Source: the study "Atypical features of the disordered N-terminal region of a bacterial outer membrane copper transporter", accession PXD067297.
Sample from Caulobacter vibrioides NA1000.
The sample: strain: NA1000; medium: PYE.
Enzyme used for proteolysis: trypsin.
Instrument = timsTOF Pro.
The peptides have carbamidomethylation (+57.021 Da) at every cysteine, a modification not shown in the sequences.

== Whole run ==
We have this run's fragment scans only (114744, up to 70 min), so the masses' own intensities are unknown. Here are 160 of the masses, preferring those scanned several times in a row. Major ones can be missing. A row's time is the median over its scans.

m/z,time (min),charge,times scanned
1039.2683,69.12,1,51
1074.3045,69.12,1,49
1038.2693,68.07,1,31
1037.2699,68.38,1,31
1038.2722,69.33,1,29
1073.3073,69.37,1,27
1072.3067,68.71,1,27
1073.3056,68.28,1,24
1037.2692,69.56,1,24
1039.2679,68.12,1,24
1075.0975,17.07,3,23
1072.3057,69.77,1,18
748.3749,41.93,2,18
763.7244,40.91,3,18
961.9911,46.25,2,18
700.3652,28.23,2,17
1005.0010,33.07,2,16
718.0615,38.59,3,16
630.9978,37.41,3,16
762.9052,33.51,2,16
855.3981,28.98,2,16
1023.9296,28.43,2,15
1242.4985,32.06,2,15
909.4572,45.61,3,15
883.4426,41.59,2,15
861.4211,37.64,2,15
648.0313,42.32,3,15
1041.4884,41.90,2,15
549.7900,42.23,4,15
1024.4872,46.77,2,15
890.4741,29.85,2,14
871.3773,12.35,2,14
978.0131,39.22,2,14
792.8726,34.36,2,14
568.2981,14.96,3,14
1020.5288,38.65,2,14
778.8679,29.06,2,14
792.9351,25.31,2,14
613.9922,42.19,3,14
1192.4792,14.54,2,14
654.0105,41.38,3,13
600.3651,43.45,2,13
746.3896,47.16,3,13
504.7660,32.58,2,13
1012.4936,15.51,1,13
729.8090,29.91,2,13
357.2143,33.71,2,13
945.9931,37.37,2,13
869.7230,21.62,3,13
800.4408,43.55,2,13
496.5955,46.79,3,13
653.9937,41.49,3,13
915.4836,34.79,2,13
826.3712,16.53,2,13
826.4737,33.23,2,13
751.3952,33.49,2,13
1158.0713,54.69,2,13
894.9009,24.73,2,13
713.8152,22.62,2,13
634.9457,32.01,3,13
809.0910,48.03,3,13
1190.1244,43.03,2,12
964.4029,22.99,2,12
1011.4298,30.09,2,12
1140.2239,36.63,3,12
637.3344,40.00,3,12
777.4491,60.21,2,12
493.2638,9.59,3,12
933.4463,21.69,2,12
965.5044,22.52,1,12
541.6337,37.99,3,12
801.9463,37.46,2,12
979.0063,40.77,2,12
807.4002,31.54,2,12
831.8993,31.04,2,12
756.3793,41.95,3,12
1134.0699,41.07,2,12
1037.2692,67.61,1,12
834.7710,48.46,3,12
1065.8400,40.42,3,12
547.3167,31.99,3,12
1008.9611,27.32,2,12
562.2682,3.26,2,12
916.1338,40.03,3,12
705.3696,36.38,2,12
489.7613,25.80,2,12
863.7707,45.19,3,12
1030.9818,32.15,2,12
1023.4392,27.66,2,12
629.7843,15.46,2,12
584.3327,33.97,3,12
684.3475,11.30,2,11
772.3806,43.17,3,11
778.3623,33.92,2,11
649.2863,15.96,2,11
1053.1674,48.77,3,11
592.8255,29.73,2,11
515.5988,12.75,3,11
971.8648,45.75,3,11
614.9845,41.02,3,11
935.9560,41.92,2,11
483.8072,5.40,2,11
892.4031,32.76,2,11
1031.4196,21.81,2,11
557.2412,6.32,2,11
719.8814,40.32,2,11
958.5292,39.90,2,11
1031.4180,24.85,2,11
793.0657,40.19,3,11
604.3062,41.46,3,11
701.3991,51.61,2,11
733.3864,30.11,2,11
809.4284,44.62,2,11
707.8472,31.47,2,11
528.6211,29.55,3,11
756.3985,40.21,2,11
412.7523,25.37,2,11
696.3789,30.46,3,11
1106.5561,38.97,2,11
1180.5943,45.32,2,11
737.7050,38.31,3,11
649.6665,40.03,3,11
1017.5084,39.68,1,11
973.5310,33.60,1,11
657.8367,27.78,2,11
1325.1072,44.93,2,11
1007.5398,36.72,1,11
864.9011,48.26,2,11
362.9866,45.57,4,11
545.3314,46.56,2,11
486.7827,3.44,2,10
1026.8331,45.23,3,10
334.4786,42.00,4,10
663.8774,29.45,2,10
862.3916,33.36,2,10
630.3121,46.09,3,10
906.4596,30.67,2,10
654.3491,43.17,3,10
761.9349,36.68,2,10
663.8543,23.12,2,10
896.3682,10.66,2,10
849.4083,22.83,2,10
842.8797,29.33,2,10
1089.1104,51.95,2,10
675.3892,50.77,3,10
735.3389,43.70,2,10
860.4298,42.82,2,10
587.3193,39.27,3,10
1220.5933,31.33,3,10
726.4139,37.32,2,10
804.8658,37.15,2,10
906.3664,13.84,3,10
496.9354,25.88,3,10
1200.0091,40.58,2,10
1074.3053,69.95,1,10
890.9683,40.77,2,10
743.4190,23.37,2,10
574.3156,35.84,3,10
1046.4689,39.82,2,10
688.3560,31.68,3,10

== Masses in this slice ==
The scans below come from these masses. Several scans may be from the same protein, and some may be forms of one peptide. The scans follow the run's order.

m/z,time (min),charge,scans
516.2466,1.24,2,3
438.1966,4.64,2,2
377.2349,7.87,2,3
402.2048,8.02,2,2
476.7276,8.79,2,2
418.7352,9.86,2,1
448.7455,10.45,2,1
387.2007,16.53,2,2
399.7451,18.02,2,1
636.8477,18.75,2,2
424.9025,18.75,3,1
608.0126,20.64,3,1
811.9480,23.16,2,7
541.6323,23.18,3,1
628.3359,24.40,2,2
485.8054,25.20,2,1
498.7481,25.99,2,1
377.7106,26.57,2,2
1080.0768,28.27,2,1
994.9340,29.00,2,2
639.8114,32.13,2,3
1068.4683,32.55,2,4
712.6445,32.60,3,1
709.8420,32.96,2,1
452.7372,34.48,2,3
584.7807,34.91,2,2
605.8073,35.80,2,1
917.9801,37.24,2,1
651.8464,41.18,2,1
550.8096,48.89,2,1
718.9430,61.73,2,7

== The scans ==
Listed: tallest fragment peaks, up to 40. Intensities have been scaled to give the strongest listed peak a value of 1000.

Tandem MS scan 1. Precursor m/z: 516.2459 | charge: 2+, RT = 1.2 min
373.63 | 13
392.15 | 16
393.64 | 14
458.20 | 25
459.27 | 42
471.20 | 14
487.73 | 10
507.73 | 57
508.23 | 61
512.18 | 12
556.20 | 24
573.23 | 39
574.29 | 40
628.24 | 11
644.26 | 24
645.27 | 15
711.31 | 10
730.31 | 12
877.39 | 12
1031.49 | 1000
Assigned peaks:
458.20,b4
459.27,y4
507.73,parent-NH3^2
508.23,parent-NH3^2+i
556.20,b5-NH3
573.23,b5
574.29,y5
644.26,b6
1031.49,parent
Sequences that fit: {"REGDDAVNR": 0.90}
Source protein: Metalloprotease MmpA (mmpA, Q9A710)

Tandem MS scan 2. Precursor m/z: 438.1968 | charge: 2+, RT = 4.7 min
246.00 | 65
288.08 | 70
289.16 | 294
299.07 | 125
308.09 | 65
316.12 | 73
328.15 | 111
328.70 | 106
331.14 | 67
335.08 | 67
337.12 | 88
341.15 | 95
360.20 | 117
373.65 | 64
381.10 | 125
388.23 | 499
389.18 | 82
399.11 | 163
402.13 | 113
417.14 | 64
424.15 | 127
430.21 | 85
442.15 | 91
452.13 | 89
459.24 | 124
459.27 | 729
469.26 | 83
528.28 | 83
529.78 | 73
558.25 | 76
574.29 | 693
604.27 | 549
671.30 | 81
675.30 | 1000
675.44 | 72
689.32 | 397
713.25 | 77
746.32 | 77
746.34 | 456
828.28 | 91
Assigned peaks:
289.16,y2
388.23,y3
399.11,b4-H2O
459.27,y4
574.29,y5
671.30,y6-H2O
689.32,y6
746.34,y7
Sequences that fit: {"EGDDAVNR": 0.99}
Source protein: Metalloprotease MmpA (mmpA, Q9A710)

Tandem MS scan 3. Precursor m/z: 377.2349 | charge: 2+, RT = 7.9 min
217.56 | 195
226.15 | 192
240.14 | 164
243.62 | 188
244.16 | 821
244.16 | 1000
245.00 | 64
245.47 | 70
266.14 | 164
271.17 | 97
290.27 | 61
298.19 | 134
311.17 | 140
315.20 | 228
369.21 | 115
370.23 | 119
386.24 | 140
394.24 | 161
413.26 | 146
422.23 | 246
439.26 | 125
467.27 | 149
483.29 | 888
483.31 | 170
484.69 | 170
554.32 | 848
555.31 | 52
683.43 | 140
Assigned peaks:
244.16,y2
271.17,b3
311.17,int APAA
315.20,y3
369.21,y4-NH3
386.24,y4
422.23,b5-NH3
439.26,b5
483.29,y5
554.32,y6
Sequences that fit: {"AKAPAAPK": 0.99}
Source protein: Esterase lipase family protein FzeB (fzeB, A0A0H3CDE1)

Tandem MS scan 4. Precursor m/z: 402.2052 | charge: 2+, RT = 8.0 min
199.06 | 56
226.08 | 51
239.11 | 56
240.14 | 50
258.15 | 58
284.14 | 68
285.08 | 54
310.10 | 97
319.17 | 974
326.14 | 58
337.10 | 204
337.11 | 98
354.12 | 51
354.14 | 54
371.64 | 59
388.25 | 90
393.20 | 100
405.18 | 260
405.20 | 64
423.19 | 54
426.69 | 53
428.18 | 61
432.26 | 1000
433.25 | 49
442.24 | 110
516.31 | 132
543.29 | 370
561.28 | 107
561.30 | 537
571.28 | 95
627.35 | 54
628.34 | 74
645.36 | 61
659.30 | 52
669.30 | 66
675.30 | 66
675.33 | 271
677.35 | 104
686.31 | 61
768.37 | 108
Assigned peaks:
226.08,b2-NH3
240.14,int ISG-H2O
258.15,int ISG
319.17,y3
354.14,b3-H2O
393.20,parent-H2O^2
432.26,y4
543.29,y5-H2O
561.30,y5
675.33,y6
Sequences that fit: {"QNEISGR": 0.98}
Source protein: Metalloprotease MmpA (mmpA, Q9A710)

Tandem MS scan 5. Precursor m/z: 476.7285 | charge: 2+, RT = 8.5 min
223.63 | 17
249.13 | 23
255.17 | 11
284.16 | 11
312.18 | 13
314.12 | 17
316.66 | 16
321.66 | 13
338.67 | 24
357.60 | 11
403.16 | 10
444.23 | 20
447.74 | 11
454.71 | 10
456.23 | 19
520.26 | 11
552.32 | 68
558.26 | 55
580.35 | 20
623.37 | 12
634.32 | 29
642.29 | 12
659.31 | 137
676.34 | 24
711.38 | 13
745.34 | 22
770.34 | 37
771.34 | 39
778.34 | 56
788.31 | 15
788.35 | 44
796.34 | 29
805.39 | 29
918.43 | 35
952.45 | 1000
Assigned peaks:
249.13,a2
338.67,y5^2
558.26,y4-NH3
659.31,y5-NH3
676.34,y5
778.34,b6
788.35,y6-NH3
805.39,y6
952.45,parent
Sequences that fit: {"FETERDR": 0.98}
Source protein: YjgP/YjgQ family membrane permease (CCNA_01761, A0A0H3C7C4)

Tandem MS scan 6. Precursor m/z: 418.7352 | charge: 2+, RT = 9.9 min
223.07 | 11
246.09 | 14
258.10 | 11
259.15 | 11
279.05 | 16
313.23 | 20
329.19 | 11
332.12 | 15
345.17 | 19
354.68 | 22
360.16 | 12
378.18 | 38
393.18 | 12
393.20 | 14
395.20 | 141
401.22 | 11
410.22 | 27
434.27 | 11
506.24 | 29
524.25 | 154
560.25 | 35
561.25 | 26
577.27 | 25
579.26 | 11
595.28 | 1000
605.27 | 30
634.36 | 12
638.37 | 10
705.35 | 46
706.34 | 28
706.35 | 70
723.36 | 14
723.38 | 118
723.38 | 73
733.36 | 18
Assigned peaks:
313.23,b3
378.18,y3-NH3
395.20,y3
410.22,parent-NH3^2
506.24,y4-H2O
524.25,y4
577.27,y5-H2O
595.28,y5
706.35,y6-NH3
723.38,y6
Sequences that fit: {"LKAEGYR": 0.99}
Source protein: Esterase lipase family protein FzeB (fzeB, A0A0H3CDE1)

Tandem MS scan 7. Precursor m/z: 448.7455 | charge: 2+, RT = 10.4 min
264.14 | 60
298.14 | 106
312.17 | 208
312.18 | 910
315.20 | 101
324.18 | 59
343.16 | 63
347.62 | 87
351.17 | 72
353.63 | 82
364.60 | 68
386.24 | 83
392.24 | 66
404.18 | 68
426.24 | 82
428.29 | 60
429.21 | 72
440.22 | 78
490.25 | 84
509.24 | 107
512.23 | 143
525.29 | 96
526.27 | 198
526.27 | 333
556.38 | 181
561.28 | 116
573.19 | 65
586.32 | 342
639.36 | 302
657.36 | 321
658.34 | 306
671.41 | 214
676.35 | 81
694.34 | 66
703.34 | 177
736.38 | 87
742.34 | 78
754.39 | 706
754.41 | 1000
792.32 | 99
Assigned peaks:
315.20,y3
343.16,int AAEA
386.24,y4
440.22,int PAAEA
586.32,y6
639.36,y7-H2O
657.36,y7
754.41,y8
Sequences that fit: {"AAPAAEAPAK": 0.90}
Source protein: Esterase lipase family protein FzeB (fzeB, A0A0H3CDE1)

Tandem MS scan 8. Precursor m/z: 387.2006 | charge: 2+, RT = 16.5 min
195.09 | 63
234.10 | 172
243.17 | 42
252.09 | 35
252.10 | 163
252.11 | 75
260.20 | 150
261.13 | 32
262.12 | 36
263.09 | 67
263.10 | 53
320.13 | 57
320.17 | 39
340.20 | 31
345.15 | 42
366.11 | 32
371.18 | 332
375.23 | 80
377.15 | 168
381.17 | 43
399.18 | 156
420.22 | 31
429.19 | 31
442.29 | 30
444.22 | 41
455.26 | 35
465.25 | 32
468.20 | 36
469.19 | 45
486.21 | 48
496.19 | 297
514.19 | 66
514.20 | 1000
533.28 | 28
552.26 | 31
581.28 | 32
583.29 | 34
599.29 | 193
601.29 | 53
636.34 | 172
Assigned peaks:
195.09,b2
234.10,b3-H2O
243.17,y2-NH3
252.11,b3
260.20,y2
262.12,int GGF
263.10,int FD
320.13,int GFD
371.18,a4
375.23,y3
377.15,int GGFD
399.18,b4
486.21,a5
514.20,b5
636.34,y6
Sequences that fit: {"HGGFDLK": 0.98}
Source protein: Imidazoleglycerol-phosphate dehydratase (hisB, B8GW12)

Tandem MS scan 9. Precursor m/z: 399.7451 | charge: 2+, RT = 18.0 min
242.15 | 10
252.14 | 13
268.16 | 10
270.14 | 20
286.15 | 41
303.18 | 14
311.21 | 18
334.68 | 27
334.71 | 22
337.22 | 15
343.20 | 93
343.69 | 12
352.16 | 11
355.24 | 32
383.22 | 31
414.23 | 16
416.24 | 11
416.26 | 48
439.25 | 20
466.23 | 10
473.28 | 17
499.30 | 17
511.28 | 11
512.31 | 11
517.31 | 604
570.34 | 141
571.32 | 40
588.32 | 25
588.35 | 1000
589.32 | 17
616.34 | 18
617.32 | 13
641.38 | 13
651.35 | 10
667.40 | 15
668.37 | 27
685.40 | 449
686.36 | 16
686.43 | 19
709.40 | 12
Assigned peaks:
242.15,int IQ
286.15,y2-NH3
303.18,y2
343.20,y6^2
414.23,int ATIQ
416.26,y3
499.30,y4-H2O
517.31,y4
570.34,y5-H2O
571.32,y5-NH3
588.35,y5
668.37,y6-NH3
685.40,y6
Sequences that fit: {"LPATIQR": 0.50, "IPATLQR": 0.50}
The I/L forms fit the peaks equally well.
Source protein: YjgP/YjgQ family membrane permease (CCNA_01761, A0A0H3C7C4)

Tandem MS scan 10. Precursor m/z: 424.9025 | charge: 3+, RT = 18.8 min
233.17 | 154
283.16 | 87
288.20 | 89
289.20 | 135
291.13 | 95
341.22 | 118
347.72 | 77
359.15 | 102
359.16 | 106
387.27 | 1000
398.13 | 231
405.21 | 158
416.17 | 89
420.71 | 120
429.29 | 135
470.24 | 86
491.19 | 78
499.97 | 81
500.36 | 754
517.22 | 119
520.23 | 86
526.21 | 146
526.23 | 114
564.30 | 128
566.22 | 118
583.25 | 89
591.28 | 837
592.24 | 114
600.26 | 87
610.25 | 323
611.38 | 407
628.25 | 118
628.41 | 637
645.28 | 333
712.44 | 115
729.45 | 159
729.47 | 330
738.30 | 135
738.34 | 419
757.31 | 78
Assigned peaks:
288.20,y2
341.22,int QIV
387.27,y3
398.13,b4-H2O
429.29,y7^2
500.36,y4
526.23,b5-H2O
564.30,y10-NH3^2
611.38,y5-NH3
628.25,b6-NH3
628.41,y5
645.28,b6
712.44,y6-NH3
729.47,y6
Sequences that fit: {"QGDDKTQIVIR": 0.99}
Source protein: YjgP/YjgQ family membrane permease (CCNA_01761, A0A0H3C7C4)

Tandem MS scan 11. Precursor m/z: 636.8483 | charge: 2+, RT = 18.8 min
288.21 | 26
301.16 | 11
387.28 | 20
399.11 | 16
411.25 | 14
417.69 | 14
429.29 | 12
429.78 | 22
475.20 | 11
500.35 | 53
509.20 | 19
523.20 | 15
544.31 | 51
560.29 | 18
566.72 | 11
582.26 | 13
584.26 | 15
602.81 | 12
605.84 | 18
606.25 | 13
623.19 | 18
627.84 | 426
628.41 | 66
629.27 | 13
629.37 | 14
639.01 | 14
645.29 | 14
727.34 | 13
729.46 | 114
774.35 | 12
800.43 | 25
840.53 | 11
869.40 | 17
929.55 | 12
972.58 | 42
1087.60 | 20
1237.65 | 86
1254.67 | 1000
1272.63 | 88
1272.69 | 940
The same neutral mass as scan 10, in a different charge state and at about the same time. Shared peaks include scan 10's b6, y2, y3, y4, y5, y6 and y7^2.
Assigned peaks:
288.21,y2
387.28,y3
399.11,b4-NH3
429.29,y7^2
500.35,y4
544.31,y9^2
627.84,parent-H2O^2
628.41,y5
645.29,b6
729.46,y6
840.53,y7-NH3
869.40,b8-NH3
972.58,y8
1087.60,y9
1272.69,parent
Sequences that fit: {"QGDDKTQIVIR": 0.99}
Source protein: YjgP/YjgQ family membrane permease (CCNA_01761, A0A0H3C7C4)

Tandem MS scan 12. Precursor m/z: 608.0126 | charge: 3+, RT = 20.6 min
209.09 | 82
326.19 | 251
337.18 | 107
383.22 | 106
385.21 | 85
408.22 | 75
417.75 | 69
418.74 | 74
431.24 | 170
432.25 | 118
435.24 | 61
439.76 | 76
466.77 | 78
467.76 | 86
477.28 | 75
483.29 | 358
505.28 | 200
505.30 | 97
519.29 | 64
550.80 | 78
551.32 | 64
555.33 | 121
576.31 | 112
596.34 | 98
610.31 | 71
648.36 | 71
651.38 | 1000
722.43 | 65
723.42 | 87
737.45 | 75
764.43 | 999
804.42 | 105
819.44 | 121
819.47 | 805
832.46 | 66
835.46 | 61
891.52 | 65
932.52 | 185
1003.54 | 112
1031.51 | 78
Assigned peaks:
326.19,y7^2
337.18,int PAPA
408.22,int PAPAA
431.24,b9^2
466.77,b10^2
483.29,y5
505.28,int PAPAPA
550.80,b12^2
596.34,b6
651.38,y7
722.43,y8
764.43,b8
819.47,y9
932.52,b10
Sequences that fit: {"AKVEPAPAPAAPAPAPAPAK": 0.90}
Source protein: Esterase lipase family protein FzeB (fzeB, A0A0H3CDE1)

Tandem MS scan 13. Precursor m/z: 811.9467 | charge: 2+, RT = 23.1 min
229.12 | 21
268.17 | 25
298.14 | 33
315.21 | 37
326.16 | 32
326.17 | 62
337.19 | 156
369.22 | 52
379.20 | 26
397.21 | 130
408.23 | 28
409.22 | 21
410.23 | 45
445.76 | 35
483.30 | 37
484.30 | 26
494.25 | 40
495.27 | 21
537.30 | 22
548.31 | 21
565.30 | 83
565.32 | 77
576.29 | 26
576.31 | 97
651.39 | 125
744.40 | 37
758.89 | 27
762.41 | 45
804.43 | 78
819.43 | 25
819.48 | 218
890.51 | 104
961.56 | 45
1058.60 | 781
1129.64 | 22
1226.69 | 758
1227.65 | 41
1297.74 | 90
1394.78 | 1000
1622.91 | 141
Compared with scan 12, this peptide measures about 199.14 Da lighter. Recurring here: scan 12's y5, y7 and y9. Shifted by that mass: scan 12's b6 to 397.21 (b4 here), b8 to 565.30 (b6 here).
Assigned peaks:
229.12,b2
298.14,int EPA
315.21,y3
326.17,b3
337.19,int PAPA
369.22,y4-NH3
379.20,b4-H2O
397.21,b4
408.23,int PAPAA
410.23,y9^2
445.76,y10^2
483.30,y5
494.25,b5
537.30,y6-NH3
565.30,b6
565.32,y13^2
651.39,y7
762.41,y17^2
804.43,b9
819.48,y9
890.51,y10
961.56,y11
1058.60,y12
1129.64,y13
1226.69,y14
1297.74,y15
1394.78,y16
Sequences that fit: {"VEPAPAPAAPAPAPAPAK": 0.99}
Source protein: Esterase lipase family protein FzeB (fzeB, A0A0H3CDE1)

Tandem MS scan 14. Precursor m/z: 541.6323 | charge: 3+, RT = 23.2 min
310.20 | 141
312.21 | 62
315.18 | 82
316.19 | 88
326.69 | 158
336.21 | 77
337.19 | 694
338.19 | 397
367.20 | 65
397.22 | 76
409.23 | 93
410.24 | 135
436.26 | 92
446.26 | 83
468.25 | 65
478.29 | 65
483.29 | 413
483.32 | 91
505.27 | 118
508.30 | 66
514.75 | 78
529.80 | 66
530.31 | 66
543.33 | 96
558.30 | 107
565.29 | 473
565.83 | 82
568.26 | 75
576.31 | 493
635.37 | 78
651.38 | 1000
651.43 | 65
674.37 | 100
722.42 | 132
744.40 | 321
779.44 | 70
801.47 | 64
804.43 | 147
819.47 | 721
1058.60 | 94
The same neutral mass as scan 13, at another charge and at about the same time. The peaks in common include scan 13's b4, b6, b9, y5, y7, y9, y9^2 and y12.
Assigned peaks:
337.19,int PAPA
397.22,b4
410.24,y9^2
483.29,y5
505.27,int PAPAPA
529.80,y12^2
565.29,b6
651.38,y7
722.42,y8
804.43,b9
819.47,y9
1058.60,y12
Sequences that fit: {"VEPAPAPAAPAPAPAPAK": 0.90}
Source protein: Esterase lipase family protein FzeB (fzeB, A0A0H3CDE1)

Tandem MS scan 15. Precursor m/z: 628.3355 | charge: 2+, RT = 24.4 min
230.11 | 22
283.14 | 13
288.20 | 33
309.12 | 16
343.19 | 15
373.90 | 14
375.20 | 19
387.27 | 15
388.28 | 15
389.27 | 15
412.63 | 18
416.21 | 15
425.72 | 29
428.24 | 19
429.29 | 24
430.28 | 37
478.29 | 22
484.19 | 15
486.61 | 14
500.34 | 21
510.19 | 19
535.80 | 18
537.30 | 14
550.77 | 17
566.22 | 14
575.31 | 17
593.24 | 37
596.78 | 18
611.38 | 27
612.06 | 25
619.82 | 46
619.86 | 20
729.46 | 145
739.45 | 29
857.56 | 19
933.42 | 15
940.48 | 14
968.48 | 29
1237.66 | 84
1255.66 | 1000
Compared with scan 11, the neutral mass is about 17.03 Da lighter. Shared peaks include that scan's y2, y3, y6 and y7^2.
Assigned peaks:
288.20,y2
387.27,y3
429.29,y7^2
478.29,y8-NH3^2
510.19,b5-NH3
535.80,y9-NH3^2
611.38,y5-NH3
619.82,parent-NH3^2
729.46,y6
857.56,y7
940.48,a9
968.48,b9
1255.66,parent
Sequences that fit: {"(pyro)-QGDDKTQIVIR": 0.90}
Source protein: YjgP/YjgQ family membrane permease (CCNA_01761, A0A0H3C7C4)

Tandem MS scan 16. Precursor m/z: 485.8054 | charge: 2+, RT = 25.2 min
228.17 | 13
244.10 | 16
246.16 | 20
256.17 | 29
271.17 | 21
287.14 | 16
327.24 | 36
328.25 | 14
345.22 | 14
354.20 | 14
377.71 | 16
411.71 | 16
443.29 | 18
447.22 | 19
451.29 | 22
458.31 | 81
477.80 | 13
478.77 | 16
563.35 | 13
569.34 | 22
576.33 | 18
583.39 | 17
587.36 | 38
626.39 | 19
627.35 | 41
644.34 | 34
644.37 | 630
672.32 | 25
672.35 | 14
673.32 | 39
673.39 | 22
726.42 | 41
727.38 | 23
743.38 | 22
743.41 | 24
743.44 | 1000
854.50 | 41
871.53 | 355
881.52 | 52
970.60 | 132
Assigned peaks:
228.17,b2
271.17,y2-NH3
327.24,b3
345.22,y3
458.31,y4
569.34,y5-H2O
587.36,y5
626.39,b6
627.35,y6-NH3
644.37,y6
726.42,y7-NH3
743.44,y7
854.50,y8-NH3
871.53,y8
970.60,parent
Sequences that fit: {"VKVGELGLR": 0.99}
Source protein: Metalloprotease MmpA (mmpA, Q9A710)

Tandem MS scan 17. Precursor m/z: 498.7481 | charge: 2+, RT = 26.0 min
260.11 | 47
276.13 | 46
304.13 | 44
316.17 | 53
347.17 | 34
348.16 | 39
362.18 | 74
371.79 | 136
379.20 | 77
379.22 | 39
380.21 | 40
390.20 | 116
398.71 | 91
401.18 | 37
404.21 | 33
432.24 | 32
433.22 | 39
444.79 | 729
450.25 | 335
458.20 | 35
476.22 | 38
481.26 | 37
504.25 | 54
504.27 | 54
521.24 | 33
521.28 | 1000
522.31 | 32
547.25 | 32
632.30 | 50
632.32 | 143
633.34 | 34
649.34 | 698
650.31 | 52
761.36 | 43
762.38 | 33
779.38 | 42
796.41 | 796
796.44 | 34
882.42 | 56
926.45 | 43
Assigned peaks:
276.13,int FQ
348.16,b3
362.18,y3-NH3
379.20,y3
390.20,y7-NH3^2
398.71,y7^2
433.22,y4-NH3
450.25,y4
458.20,b4-H2O
476.22,b4
504.25,y5-NH3
521.28,y5
547.25,b5
632.32,y6-NH3
649.34,y6
779.38,y7-NH3
796.41,y7
Sequences that fit: {"AEFQAAGFR": 0.99}
Source protein: Metalloprotease MmpA (mmpA, Q9A710)

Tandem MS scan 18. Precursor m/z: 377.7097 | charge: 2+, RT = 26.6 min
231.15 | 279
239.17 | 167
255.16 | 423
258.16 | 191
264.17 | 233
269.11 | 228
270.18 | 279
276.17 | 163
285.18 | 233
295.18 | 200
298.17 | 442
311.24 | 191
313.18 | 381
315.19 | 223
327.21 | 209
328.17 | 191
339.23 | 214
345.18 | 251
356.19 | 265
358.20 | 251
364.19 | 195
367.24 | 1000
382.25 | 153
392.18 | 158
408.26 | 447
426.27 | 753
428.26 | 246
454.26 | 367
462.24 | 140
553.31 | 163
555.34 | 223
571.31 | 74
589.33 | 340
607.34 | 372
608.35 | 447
Assigned peaks:
589.33,y6-H2O
607.34,y6
Sequences that fit: {"FIGGLFT": 0.45, "none of these": 0.55}
Source protein: Metalloprotease MmpA (mmpA, Q9A710), if the peptide is right

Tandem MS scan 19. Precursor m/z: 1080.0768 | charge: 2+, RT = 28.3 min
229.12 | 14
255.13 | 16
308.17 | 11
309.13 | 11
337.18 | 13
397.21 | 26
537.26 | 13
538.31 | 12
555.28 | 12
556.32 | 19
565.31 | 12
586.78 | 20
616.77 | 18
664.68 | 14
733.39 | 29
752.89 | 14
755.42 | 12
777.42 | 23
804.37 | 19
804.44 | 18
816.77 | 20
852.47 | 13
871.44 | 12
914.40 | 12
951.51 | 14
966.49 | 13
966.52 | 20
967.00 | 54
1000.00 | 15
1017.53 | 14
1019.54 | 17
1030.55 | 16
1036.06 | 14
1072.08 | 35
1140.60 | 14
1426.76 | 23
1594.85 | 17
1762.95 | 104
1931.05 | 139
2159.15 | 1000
Against scan 13, this peptide measures about 536.26 Da heavier. Shared peaks include scan 13's b2, b4, b6 and b9. Shifted by that mass: scan 13's y5 to 1019.54 (y11 here), y10 to 1426.76 (y16 here), y12 to 1594.85 (y18 here), y14 to 1762.95 (y20 here), y16 to 1931.05 (y22 here).
Assigned peaks:
229.12,b2
308.17,b3-H2O
397.21,b4
537.26,y6-H2O
555.28,y6
565.31,b6
733.39,b8
804.44,b9
951.51,b21^2
1019.54,y11
1030.55,y23^2
1140.60,b13
1426.76,y16
1594.85,y18
1762.95,y20
1931.05,y22
2159.15,parent
Sequences that fit: {"VEPAPAPAAPAPAPAPAKAPEPAA": 0.90}
Source protein: Esterase lipase family protein FzeB (fzeB, A0A0H3CDE1)

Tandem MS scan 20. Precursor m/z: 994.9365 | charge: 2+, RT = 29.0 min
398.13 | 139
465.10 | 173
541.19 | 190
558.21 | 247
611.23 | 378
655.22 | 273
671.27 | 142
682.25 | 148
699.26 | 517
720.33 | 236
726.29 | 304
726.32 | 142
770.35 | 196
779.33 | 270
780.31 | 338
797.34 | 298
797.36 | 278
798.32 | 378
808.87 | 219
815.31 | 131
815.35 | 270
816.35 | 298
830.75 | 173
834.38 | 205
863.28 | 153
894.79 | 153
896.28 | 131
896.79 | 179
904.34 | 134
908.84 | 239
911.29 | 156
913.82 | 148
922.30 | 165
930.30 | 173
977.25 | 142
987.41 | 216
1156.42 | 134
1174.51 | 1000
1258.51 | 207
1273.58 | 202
Assigned peaks:
541.19,b6-NH3
558.21,b6
699.26,b8-NH3
720.33,y6
797.34,b9-H2O
798.32,b9-NH3
808.87,y15^2
815.35,b9
834.38,y7
1174.51,y10
1273.58,y11
Sequences that fit: {"AGDENAASVPDQNDLDAMR": 0.90}
Source protein: Metalloprotease MmpA (mmpA, Q9A710)

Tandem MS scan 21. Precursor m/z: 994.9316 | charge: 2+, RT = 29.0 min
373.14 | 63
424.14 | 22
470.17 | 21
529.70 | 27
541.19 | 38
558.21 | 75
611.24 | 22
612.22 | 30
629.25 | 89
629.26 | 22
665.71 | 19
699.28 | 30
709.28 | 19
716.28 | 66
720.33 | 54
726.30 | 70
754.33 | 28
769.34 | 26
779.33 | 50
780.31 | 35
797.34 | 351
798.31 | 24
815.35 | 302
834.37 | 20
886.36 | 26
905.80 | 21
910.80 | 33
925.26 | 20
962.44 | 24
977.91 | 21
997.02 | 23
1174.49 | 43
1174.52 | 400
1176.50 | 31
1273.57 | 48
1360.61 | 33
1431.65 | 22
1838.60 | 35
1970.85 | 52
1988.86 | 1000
The same precursor as scan 20 and at about the same time. Recurring here: that scan's b6, b9, y6, y7, y10 and y11.
Assigned peaks:
373.14,b4
541.19,b6-NH3
558.21,b6
611.24,b7-H2O
612.22,b7-NH3
629.25,b7
716.28,b8
720.33,y6
797.34,b9-H2O
815.35,b9
834.37,y7
962.44,y8
1174.52,y10
1273.57,y11
1360.61,y12
1431.65,y13
1988.86,parent
Sequences that fit: {"AGDENAASVPDQNDLDAMR": 0.90}
Source protein: Metalloprotease MmpA (mmpA, Q9A710)

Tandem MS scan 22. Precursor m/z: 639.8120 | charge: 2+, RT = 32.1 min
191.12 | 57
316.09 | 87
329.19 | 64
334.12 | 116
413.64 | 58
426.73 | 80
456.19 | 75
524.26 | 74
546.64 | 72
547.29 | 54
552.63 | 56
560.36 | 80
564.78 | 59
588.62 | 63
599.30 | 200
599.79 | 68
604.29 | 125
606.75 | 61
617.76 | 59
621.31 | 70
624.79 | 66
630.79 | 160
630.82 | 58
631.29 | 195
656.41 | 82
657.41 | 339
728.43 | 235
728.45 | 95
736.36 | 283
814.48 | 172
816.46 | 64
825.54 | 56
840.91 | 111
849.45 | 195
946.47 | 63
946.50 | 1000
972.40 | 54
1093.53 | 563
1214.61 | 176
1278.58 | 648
Assigned peaks:
316.09,b3-NH3
604.29,y10^2
631.29,parent-NH3^2
736.36,y6
849.45,y7
946.50,y8
1093.53,y9
Sequences that fit: {"ANM(ox)PIDFAVER": 0.99}
Source protein: Metalloprotease MmpA (mmpA, Q9A710)

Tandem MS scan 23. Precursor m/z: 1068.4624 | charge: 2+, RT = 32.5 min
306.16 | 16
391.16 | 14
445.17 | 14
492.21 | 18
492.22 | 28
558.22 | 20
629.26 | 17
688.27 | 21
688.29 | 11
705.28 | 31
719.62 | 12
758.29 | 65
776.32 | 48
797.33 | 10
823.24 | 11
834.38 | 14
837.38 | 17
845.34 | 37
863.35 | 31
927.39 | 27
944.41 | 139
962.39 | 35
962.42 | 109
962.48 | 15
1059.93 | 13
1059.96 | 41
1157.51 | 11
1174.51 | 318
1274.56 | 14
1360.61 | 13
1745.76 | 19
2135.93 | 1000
Relative to scan 20, the neutral mass is about 147.05 Da heavier. The peaks in common include scan 20's y7. Moved by the same mass: that scan's b6 to 705.28 (b7 here), b9 to 962.42 (b10 here).
Assigned peaks:
306.16,y2
391.16,b4
492.22,y4
688.27,b7-NH3
705.28,b7
776.32,b8
834.38,y7
845.34,b9-H2O
863.35,b9
944.41,b10-H2O
962.42,b10
1059.96,parent-NH3^2
1157.51,y10-NH3
1174.51,b12
1360.61,y12
1745.76,y16
2135.93,parent
Sequences that fit: {"FAGDENAASVPDQNDLDAMR": 0.90}
Source protein: Metalloprotease MmpA (mmpA, Q9A710)

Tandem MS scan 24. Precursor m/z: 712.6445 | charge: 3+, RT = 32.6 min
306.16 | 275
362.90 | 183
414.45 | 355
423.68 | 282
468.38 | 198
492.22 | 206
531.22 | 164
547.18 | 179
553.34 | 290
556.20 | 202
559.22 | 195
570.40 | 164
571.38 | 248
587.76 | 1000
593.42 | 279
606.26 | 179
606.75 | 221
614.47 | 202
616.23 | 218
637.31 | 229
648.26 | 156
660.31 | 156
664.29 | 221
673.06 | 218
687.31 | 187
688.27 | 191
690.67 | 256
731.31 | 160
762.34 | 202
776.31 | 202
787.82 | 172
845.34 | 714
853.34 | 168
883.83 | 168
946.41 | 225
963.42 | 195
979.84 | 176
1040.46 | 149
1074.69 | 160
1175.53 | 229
Same neutral mass as scan 23, in a different charge state and at about the same time. Shared peaks include scan 23's b8, y2 and y4.
Assigned peaks:
306.16,y2
492.22,y4
587.76,y10^2
616.23,b6-H2O
637.31,y11^2
688.27,b7-NH3
776.31,b8
845.34,b9-H2O
Sequences that fit: {"FAGDENAASVPDQNDLDAMR": 0.90}
Source protein: Metalloprotease MmpA (mmpA, Q9A710)

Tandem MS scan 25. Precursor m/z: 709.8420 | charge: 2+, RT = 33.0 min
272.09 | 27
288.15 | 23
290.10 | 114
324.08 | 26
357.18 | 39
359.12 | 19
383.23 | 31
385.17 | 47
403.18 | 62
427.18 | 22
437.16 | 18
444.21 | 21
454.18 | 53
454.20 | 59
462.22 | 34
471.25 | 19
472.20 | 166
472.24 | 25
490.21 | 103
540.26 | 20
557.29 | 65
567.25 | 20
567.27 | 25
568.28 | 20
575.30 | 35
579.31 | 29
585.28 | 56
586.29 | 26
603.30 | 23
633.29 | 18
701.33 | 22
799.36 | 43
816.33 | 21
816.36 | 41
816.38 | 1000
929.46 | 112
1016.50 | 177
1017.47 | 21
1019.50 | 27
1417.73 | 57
Assigned peaks:
272.09,b3-H2O
288.15,int SLS
290.10,b3
385.17,b4-H2O
403.18,b4
462.22,a5
472.20,b5-H2O
490.21,b5
575.30,a6
585.28,b6-H2O
603.30,b6
701.33,parent-NH3^2
799.36,y7-NH3
816.38,y7
929.46,y8
1016.50,y9
Sequences that fit: {"SDSLSIPSNLDDR": 0.90}
Source protein: YjgP/YjgQ family membrane permease (CCNA_01761, A0A0H3C7C4)

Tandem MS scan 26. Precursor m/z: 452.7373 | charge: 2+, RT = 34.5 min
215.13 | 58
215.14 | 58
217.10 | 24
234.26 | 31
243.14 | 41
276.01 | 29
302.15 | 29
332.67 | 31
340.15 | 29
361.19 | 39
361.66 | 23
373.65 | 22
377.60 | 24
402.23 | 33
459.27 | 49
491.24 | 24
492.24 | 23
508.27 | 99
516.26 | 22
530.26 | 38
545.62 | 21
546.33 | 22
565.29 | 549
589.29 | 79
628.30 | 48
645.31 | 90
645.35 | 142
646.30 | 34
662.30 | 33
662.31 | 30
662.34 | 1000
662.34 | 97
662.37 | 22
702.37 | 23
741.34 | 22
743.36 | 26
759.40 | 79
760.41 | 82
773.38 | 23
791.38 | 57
Assigned peaks:
215.14,a2
243.14,b2
302.15,int PGF
361.19,y2
491.24,y3-NH3
508.27,y3
565.29,y4
645.31,y5-NH3
662.34,y5
773.38,y6-H2O
791.38,y6
Sequences that fit: {"LEPGFWR": 0.99}
Source protein: YjgP/YjgQ family membrane permease (CCNA_01761, A0A0H3C7C4)

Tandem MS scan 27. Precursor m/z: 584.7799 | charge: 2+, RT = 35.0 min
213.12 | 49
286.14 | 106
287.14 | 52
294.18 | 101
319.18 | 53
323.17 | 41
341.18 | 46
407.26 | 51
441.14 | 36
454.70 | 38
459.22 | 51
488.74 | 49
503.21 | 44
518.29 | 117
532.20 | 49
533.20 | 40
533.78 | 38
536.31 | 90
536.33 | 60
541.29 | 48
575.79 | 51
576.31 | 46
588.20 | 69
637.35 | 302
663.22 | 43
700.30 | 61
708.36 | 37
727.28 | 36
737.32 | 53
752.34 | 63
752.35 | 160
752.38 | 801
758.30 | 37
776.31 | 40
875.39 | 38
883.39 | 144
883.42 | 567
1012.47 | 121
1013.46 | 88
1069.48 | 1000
Assigned peaks:
286.14,b3
294.18,y2
319.18,y5^2
407.26,y3
518.29,y4-H2O
532.20,b5
536.31,y4
575.79,parent-H2O^2
637.35,y5
752.38,y6
875.39,b8
883.42,y7
1012.47,y8
1069.48,y9
Sequences that fit: {"VGEMDTELFK": 0.99}
Source protein: Imidazoleglycerol-phosphate dehydratase (hisB, B8GW12)

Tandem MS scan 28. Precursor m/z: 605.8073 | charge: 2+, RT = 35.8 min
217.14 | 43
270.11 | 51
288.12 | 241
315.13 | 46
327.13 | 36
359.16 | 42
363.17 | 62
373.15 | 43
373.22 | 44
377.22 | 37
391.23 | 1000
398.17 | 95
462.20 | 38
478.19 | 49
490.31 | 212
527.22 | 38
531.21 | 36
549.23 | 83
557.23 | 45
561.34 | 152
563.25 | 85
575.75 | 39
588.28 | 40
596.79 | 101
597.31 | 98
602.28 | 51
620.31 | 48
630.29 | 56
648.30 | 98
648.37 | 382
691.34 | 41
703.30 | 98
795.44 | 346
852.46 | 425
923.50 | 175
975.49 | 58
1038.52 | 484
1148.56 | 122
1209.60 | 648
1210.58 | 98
Assigned peaks:
270.11,b3-H2O
288.12,b3
315.13,int ADAG
359.16,b4
363.17,int AGFS
391.23,y3
398.17,b5-H2O
490.31,y4
561.34,y5
563.25,b6
648.37,y6
703.30,b8-H2O
795.44,y7
852.46,y8
923.50,y9
1038.52,y10
Sequences that fit: {"TADAGFSAVPFK": 0.99}
Source protein: YjgP/YjgQ family membrane permease (CCNA_01761, A0A0H3C7C4)

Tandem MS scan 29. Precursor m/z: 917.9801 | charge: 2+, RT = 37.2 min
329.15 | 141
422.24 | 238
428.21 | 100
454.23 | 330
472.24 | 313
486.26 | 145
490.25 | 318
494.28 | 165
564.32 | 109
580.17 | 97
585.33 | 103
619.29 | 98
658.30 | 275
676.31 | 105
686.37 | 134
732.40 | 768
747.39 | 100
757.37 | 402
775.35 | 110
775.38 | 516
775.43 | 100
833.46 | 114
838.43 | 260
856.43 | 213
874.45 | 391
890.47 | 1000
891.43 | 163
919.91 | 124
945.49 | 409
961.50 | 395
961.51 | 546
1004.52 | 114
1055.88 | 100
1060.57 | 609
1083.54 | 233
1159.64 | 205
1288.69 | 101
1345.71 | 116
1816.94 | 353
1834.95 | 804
Assigned peaks:
422.24,y4
472.24,b5-H2O
490.25,b5
564.32,y6
658.30,b7-H2O
676.31,b7
732.40,y8
747.39,a8
757.37,b8-H2O
775.38,b8
833.46,y9
856.43,b9-H2O
874.45,b9
890.47,y10
945.49,b10
961.51,y11
1060.57,y12
1159.64,y13
1288.69,y14
1345.71,y15
1834.95,parent
Sequences that fit: {"TSTTVGEVVAGTPAAAAGFK": 0.99}
Source protein: Metalloprotease MmpA (mmpA, Q9A710)

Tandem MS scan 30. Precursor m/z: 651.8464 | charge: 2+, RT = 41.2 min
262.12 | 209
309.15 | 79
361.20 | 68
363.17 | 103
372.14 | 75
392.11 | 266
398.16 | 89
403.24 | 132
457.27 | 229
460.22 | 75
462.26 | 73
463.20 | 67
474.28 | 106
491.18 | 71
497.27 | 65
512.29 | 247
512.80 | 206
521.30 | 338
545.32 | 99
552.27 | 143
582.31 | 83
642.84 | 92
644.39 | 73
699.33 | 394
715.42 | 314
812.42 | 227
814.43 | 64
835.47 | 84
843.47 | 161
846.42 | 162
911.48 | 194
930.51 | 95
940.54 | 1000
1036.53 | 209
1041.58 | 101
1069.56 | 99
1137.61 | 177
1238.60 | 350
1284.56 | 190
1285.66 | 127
Assigned peaks:
262.12,b2
361.20,y2
363.17,b3
460.22,b4
462.26,y8-NH3^2
474.28,y3
512.29,y9-H2O^2
521.30,y9^2
545.32,y4
642.84,parent-H2O^2
644.39,y5
715.42,y6
843.47,y7
940.54,y8
1041.58,y9
1137.61,y10-H2O
Sequences that fit: {"FNTPQAVALWR": 0.90}
Source protein: YjgP/YjgQ family membrane permease (CCNA_01761, A0A0H3C7C4)

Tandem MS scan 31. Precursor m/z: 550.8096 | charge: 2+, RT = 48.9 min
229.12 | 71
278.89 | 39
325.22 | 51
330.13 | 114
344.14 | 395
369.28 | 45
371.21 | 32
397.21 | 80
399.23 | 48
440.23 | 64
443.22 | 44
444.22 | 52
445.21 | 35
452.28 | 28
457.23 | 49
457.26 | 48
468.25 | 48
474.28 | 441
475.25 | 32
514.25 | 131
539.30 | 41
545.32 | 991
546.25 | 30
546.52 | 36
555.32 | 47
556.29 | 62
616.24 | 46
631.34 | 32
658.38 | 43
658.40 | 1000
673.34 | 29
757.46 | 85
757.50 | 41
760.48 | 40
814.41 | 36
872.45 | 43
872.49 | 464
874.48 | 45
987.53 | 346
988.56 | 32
Assigned peaks:
229.12,b2
330.13,int DDV
344.14,b3
371.21,int IAW
443.22,b4
457.26,y3-NH3
474.28,y3
545.32,y4
556.29,b5
658.40,y5
872.49,y7
987.53,y8
Sequences that fit: {"LDDVIAWLR": 0.99}
Source protein: Esterase lipase family protein FzeB (fzeB, A0A0H3CDE1)

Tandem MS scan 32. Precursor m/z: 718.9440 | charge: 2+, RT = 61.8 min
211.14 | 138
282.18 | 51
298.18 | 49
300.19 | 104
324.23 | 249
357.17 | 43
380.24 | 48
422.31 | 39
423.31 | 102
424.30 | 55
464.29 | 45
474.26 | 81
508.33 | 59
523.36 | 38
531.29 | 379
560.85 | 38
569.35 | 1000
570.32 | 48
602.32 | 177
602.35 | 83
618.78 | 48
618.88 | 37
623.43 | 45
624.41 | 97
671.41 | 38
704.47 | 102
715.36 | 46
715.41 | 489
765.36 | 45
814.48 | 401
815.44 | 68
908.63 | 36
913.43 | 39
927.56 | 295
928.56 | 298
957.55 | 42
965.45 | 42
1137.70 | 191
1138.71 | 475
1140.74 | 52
Assigned peaks:
211.14,int PI
282.18,b3-H2O
300.19,b3
357.17,int GALD
464.29,y9^2
474.26,y4
531.29,y5
569.35,y11^2
602.32,y6
618.88,y12^2
704.47,b7-H2O
715.41,y7
814.48,y8
927.56,y9
1137.70,y11
Sequences that fit: {"VTVPILVLAGALDR": 0.99}
Source protein: Esterase lipase family protein FzeB (fzeB, A0A0H3CDE1)

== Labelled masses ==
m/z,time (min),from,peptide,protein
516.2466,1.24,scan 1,REGDDAVNR,mmpA
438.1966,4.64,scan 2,EGDDAVNR,mmpA
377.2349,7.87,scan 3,AKAPAAPK,fzeB
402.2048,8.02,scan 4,QNEISGR,mmpA
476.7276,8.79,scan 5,FETERDR,YjgP/YjgQ family membrane permease (A0A0H3C7C4)
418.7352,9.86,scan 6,LKAEGYR,fzeB
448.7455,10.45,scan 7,AAPAAEAPAK,fzeB
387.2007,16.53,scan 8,HGGFDLK,hisB
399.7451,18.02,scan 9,LPATIQR (I or L uncertain),YjgP/YjgQ family membrane permease (A0A0H3C7C4)
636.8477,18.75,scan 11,QGDDKTQIVIR,YjgP/YjgQ family membrane permease (A0A0H3C7C4)
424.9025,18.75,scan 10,QGDDKTQIVIR,YjgP/YjgQ family membrane permease (A0A0H3C7C4)
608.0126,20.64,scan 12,AKVEPAPAPAAPAPAPAPAK,fzeB
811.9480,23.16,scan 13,VEPAPAPAAPAPAPAPAK,fzeB
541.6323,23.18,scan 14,VEPAPAPAAPAPAPAPAK,fzeB
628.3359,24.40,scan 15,(pyro)-QGDDKTQIVIR,YjgP/YjgQ family membrane permease (A0A0H3C7C4)
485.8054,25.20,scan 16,VKVGELGLR,mmpA
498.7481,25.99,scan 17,AEFQAAGFR,mmpA
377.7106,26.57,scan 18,FIGGLFT (only a guess),"mmpA, if the peptide is right"
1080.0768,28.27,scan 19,VEPAPAPAAPAPAPAPAKAPEPAA,fzeB
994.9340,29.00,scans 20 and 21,AGDENAASVPDQNDLDAMR,mmpA
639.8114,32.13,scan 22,ANM(ox)PIDFAVER,mmpA
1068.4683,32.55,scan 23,FAGDENAASVPDQNDLDAMR,mmpA
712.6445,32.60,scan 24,FAGDENAASVPDQNDLDAMR,mmpA
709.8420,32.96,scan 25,SDSLSIPSNLDDR,YjgP/YjgQ family membrane permease (A0A0H3C7C4)
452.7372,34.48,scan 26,LEPGFWR,YjgP/YjgQ family membrane permease (A0A0H3C7C4)
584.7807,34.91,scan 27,VGEMDTELFK,hisB
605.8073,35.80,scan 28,TADAGFSAVPFK,YjgP/YjgQ family membrane permease (A0A0H3C7C4)
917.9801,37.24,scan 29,TSTTVGEVVAGTPAAAAGFK,mmpA
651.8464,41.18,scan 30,FNTPQAVALWR,YjgP/YjgQ family membrane permease (A0A0H3C7C4)
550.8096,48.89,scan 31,LDDVIAWLR,fzeB
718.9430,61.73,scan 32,VTVPILVLAGALDR,fzeB

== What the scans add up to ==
- Scans 1, 2, 4, 16, 17, 20, 21, 22, 23, 24 and 29: 9 peptides of Metalloprotease MmpA (mmpA, Q9A710). These scans cover residues 72-91, 97-105, 146-165, 192-202, 219-234 and 358-366 of its 398 residues. Scan 18 may belong here too.
- Scans 3, 6, 7, 12, 13, 14, 19, 31 and 32: 8 peptides of Esterase lipase family protein FzeB (fzeB, A0A0H3CDE1). These scans cover residues 25-31, 195-208, 247-255, 263-288, 337-346 and 353-360 of its 438 residues.
- Scans 5, 9, 10, 11, 15, 25, 26, 28 and 30: 7 peptides of YjgP/YjgQ family membrane permease (CCNA_01761, A0A0H3C7C4). These scans cover residues 134-140, 157-167, 209-215, 231-243 and 249-278 of its 368 residues.
- Scans 8 and 27: 2 peptides of Imidazoleglycerol-phosphate dehydratase (hisB, B8GW12). These scans cover residues 47-53 and 127-136 of its 196 residues.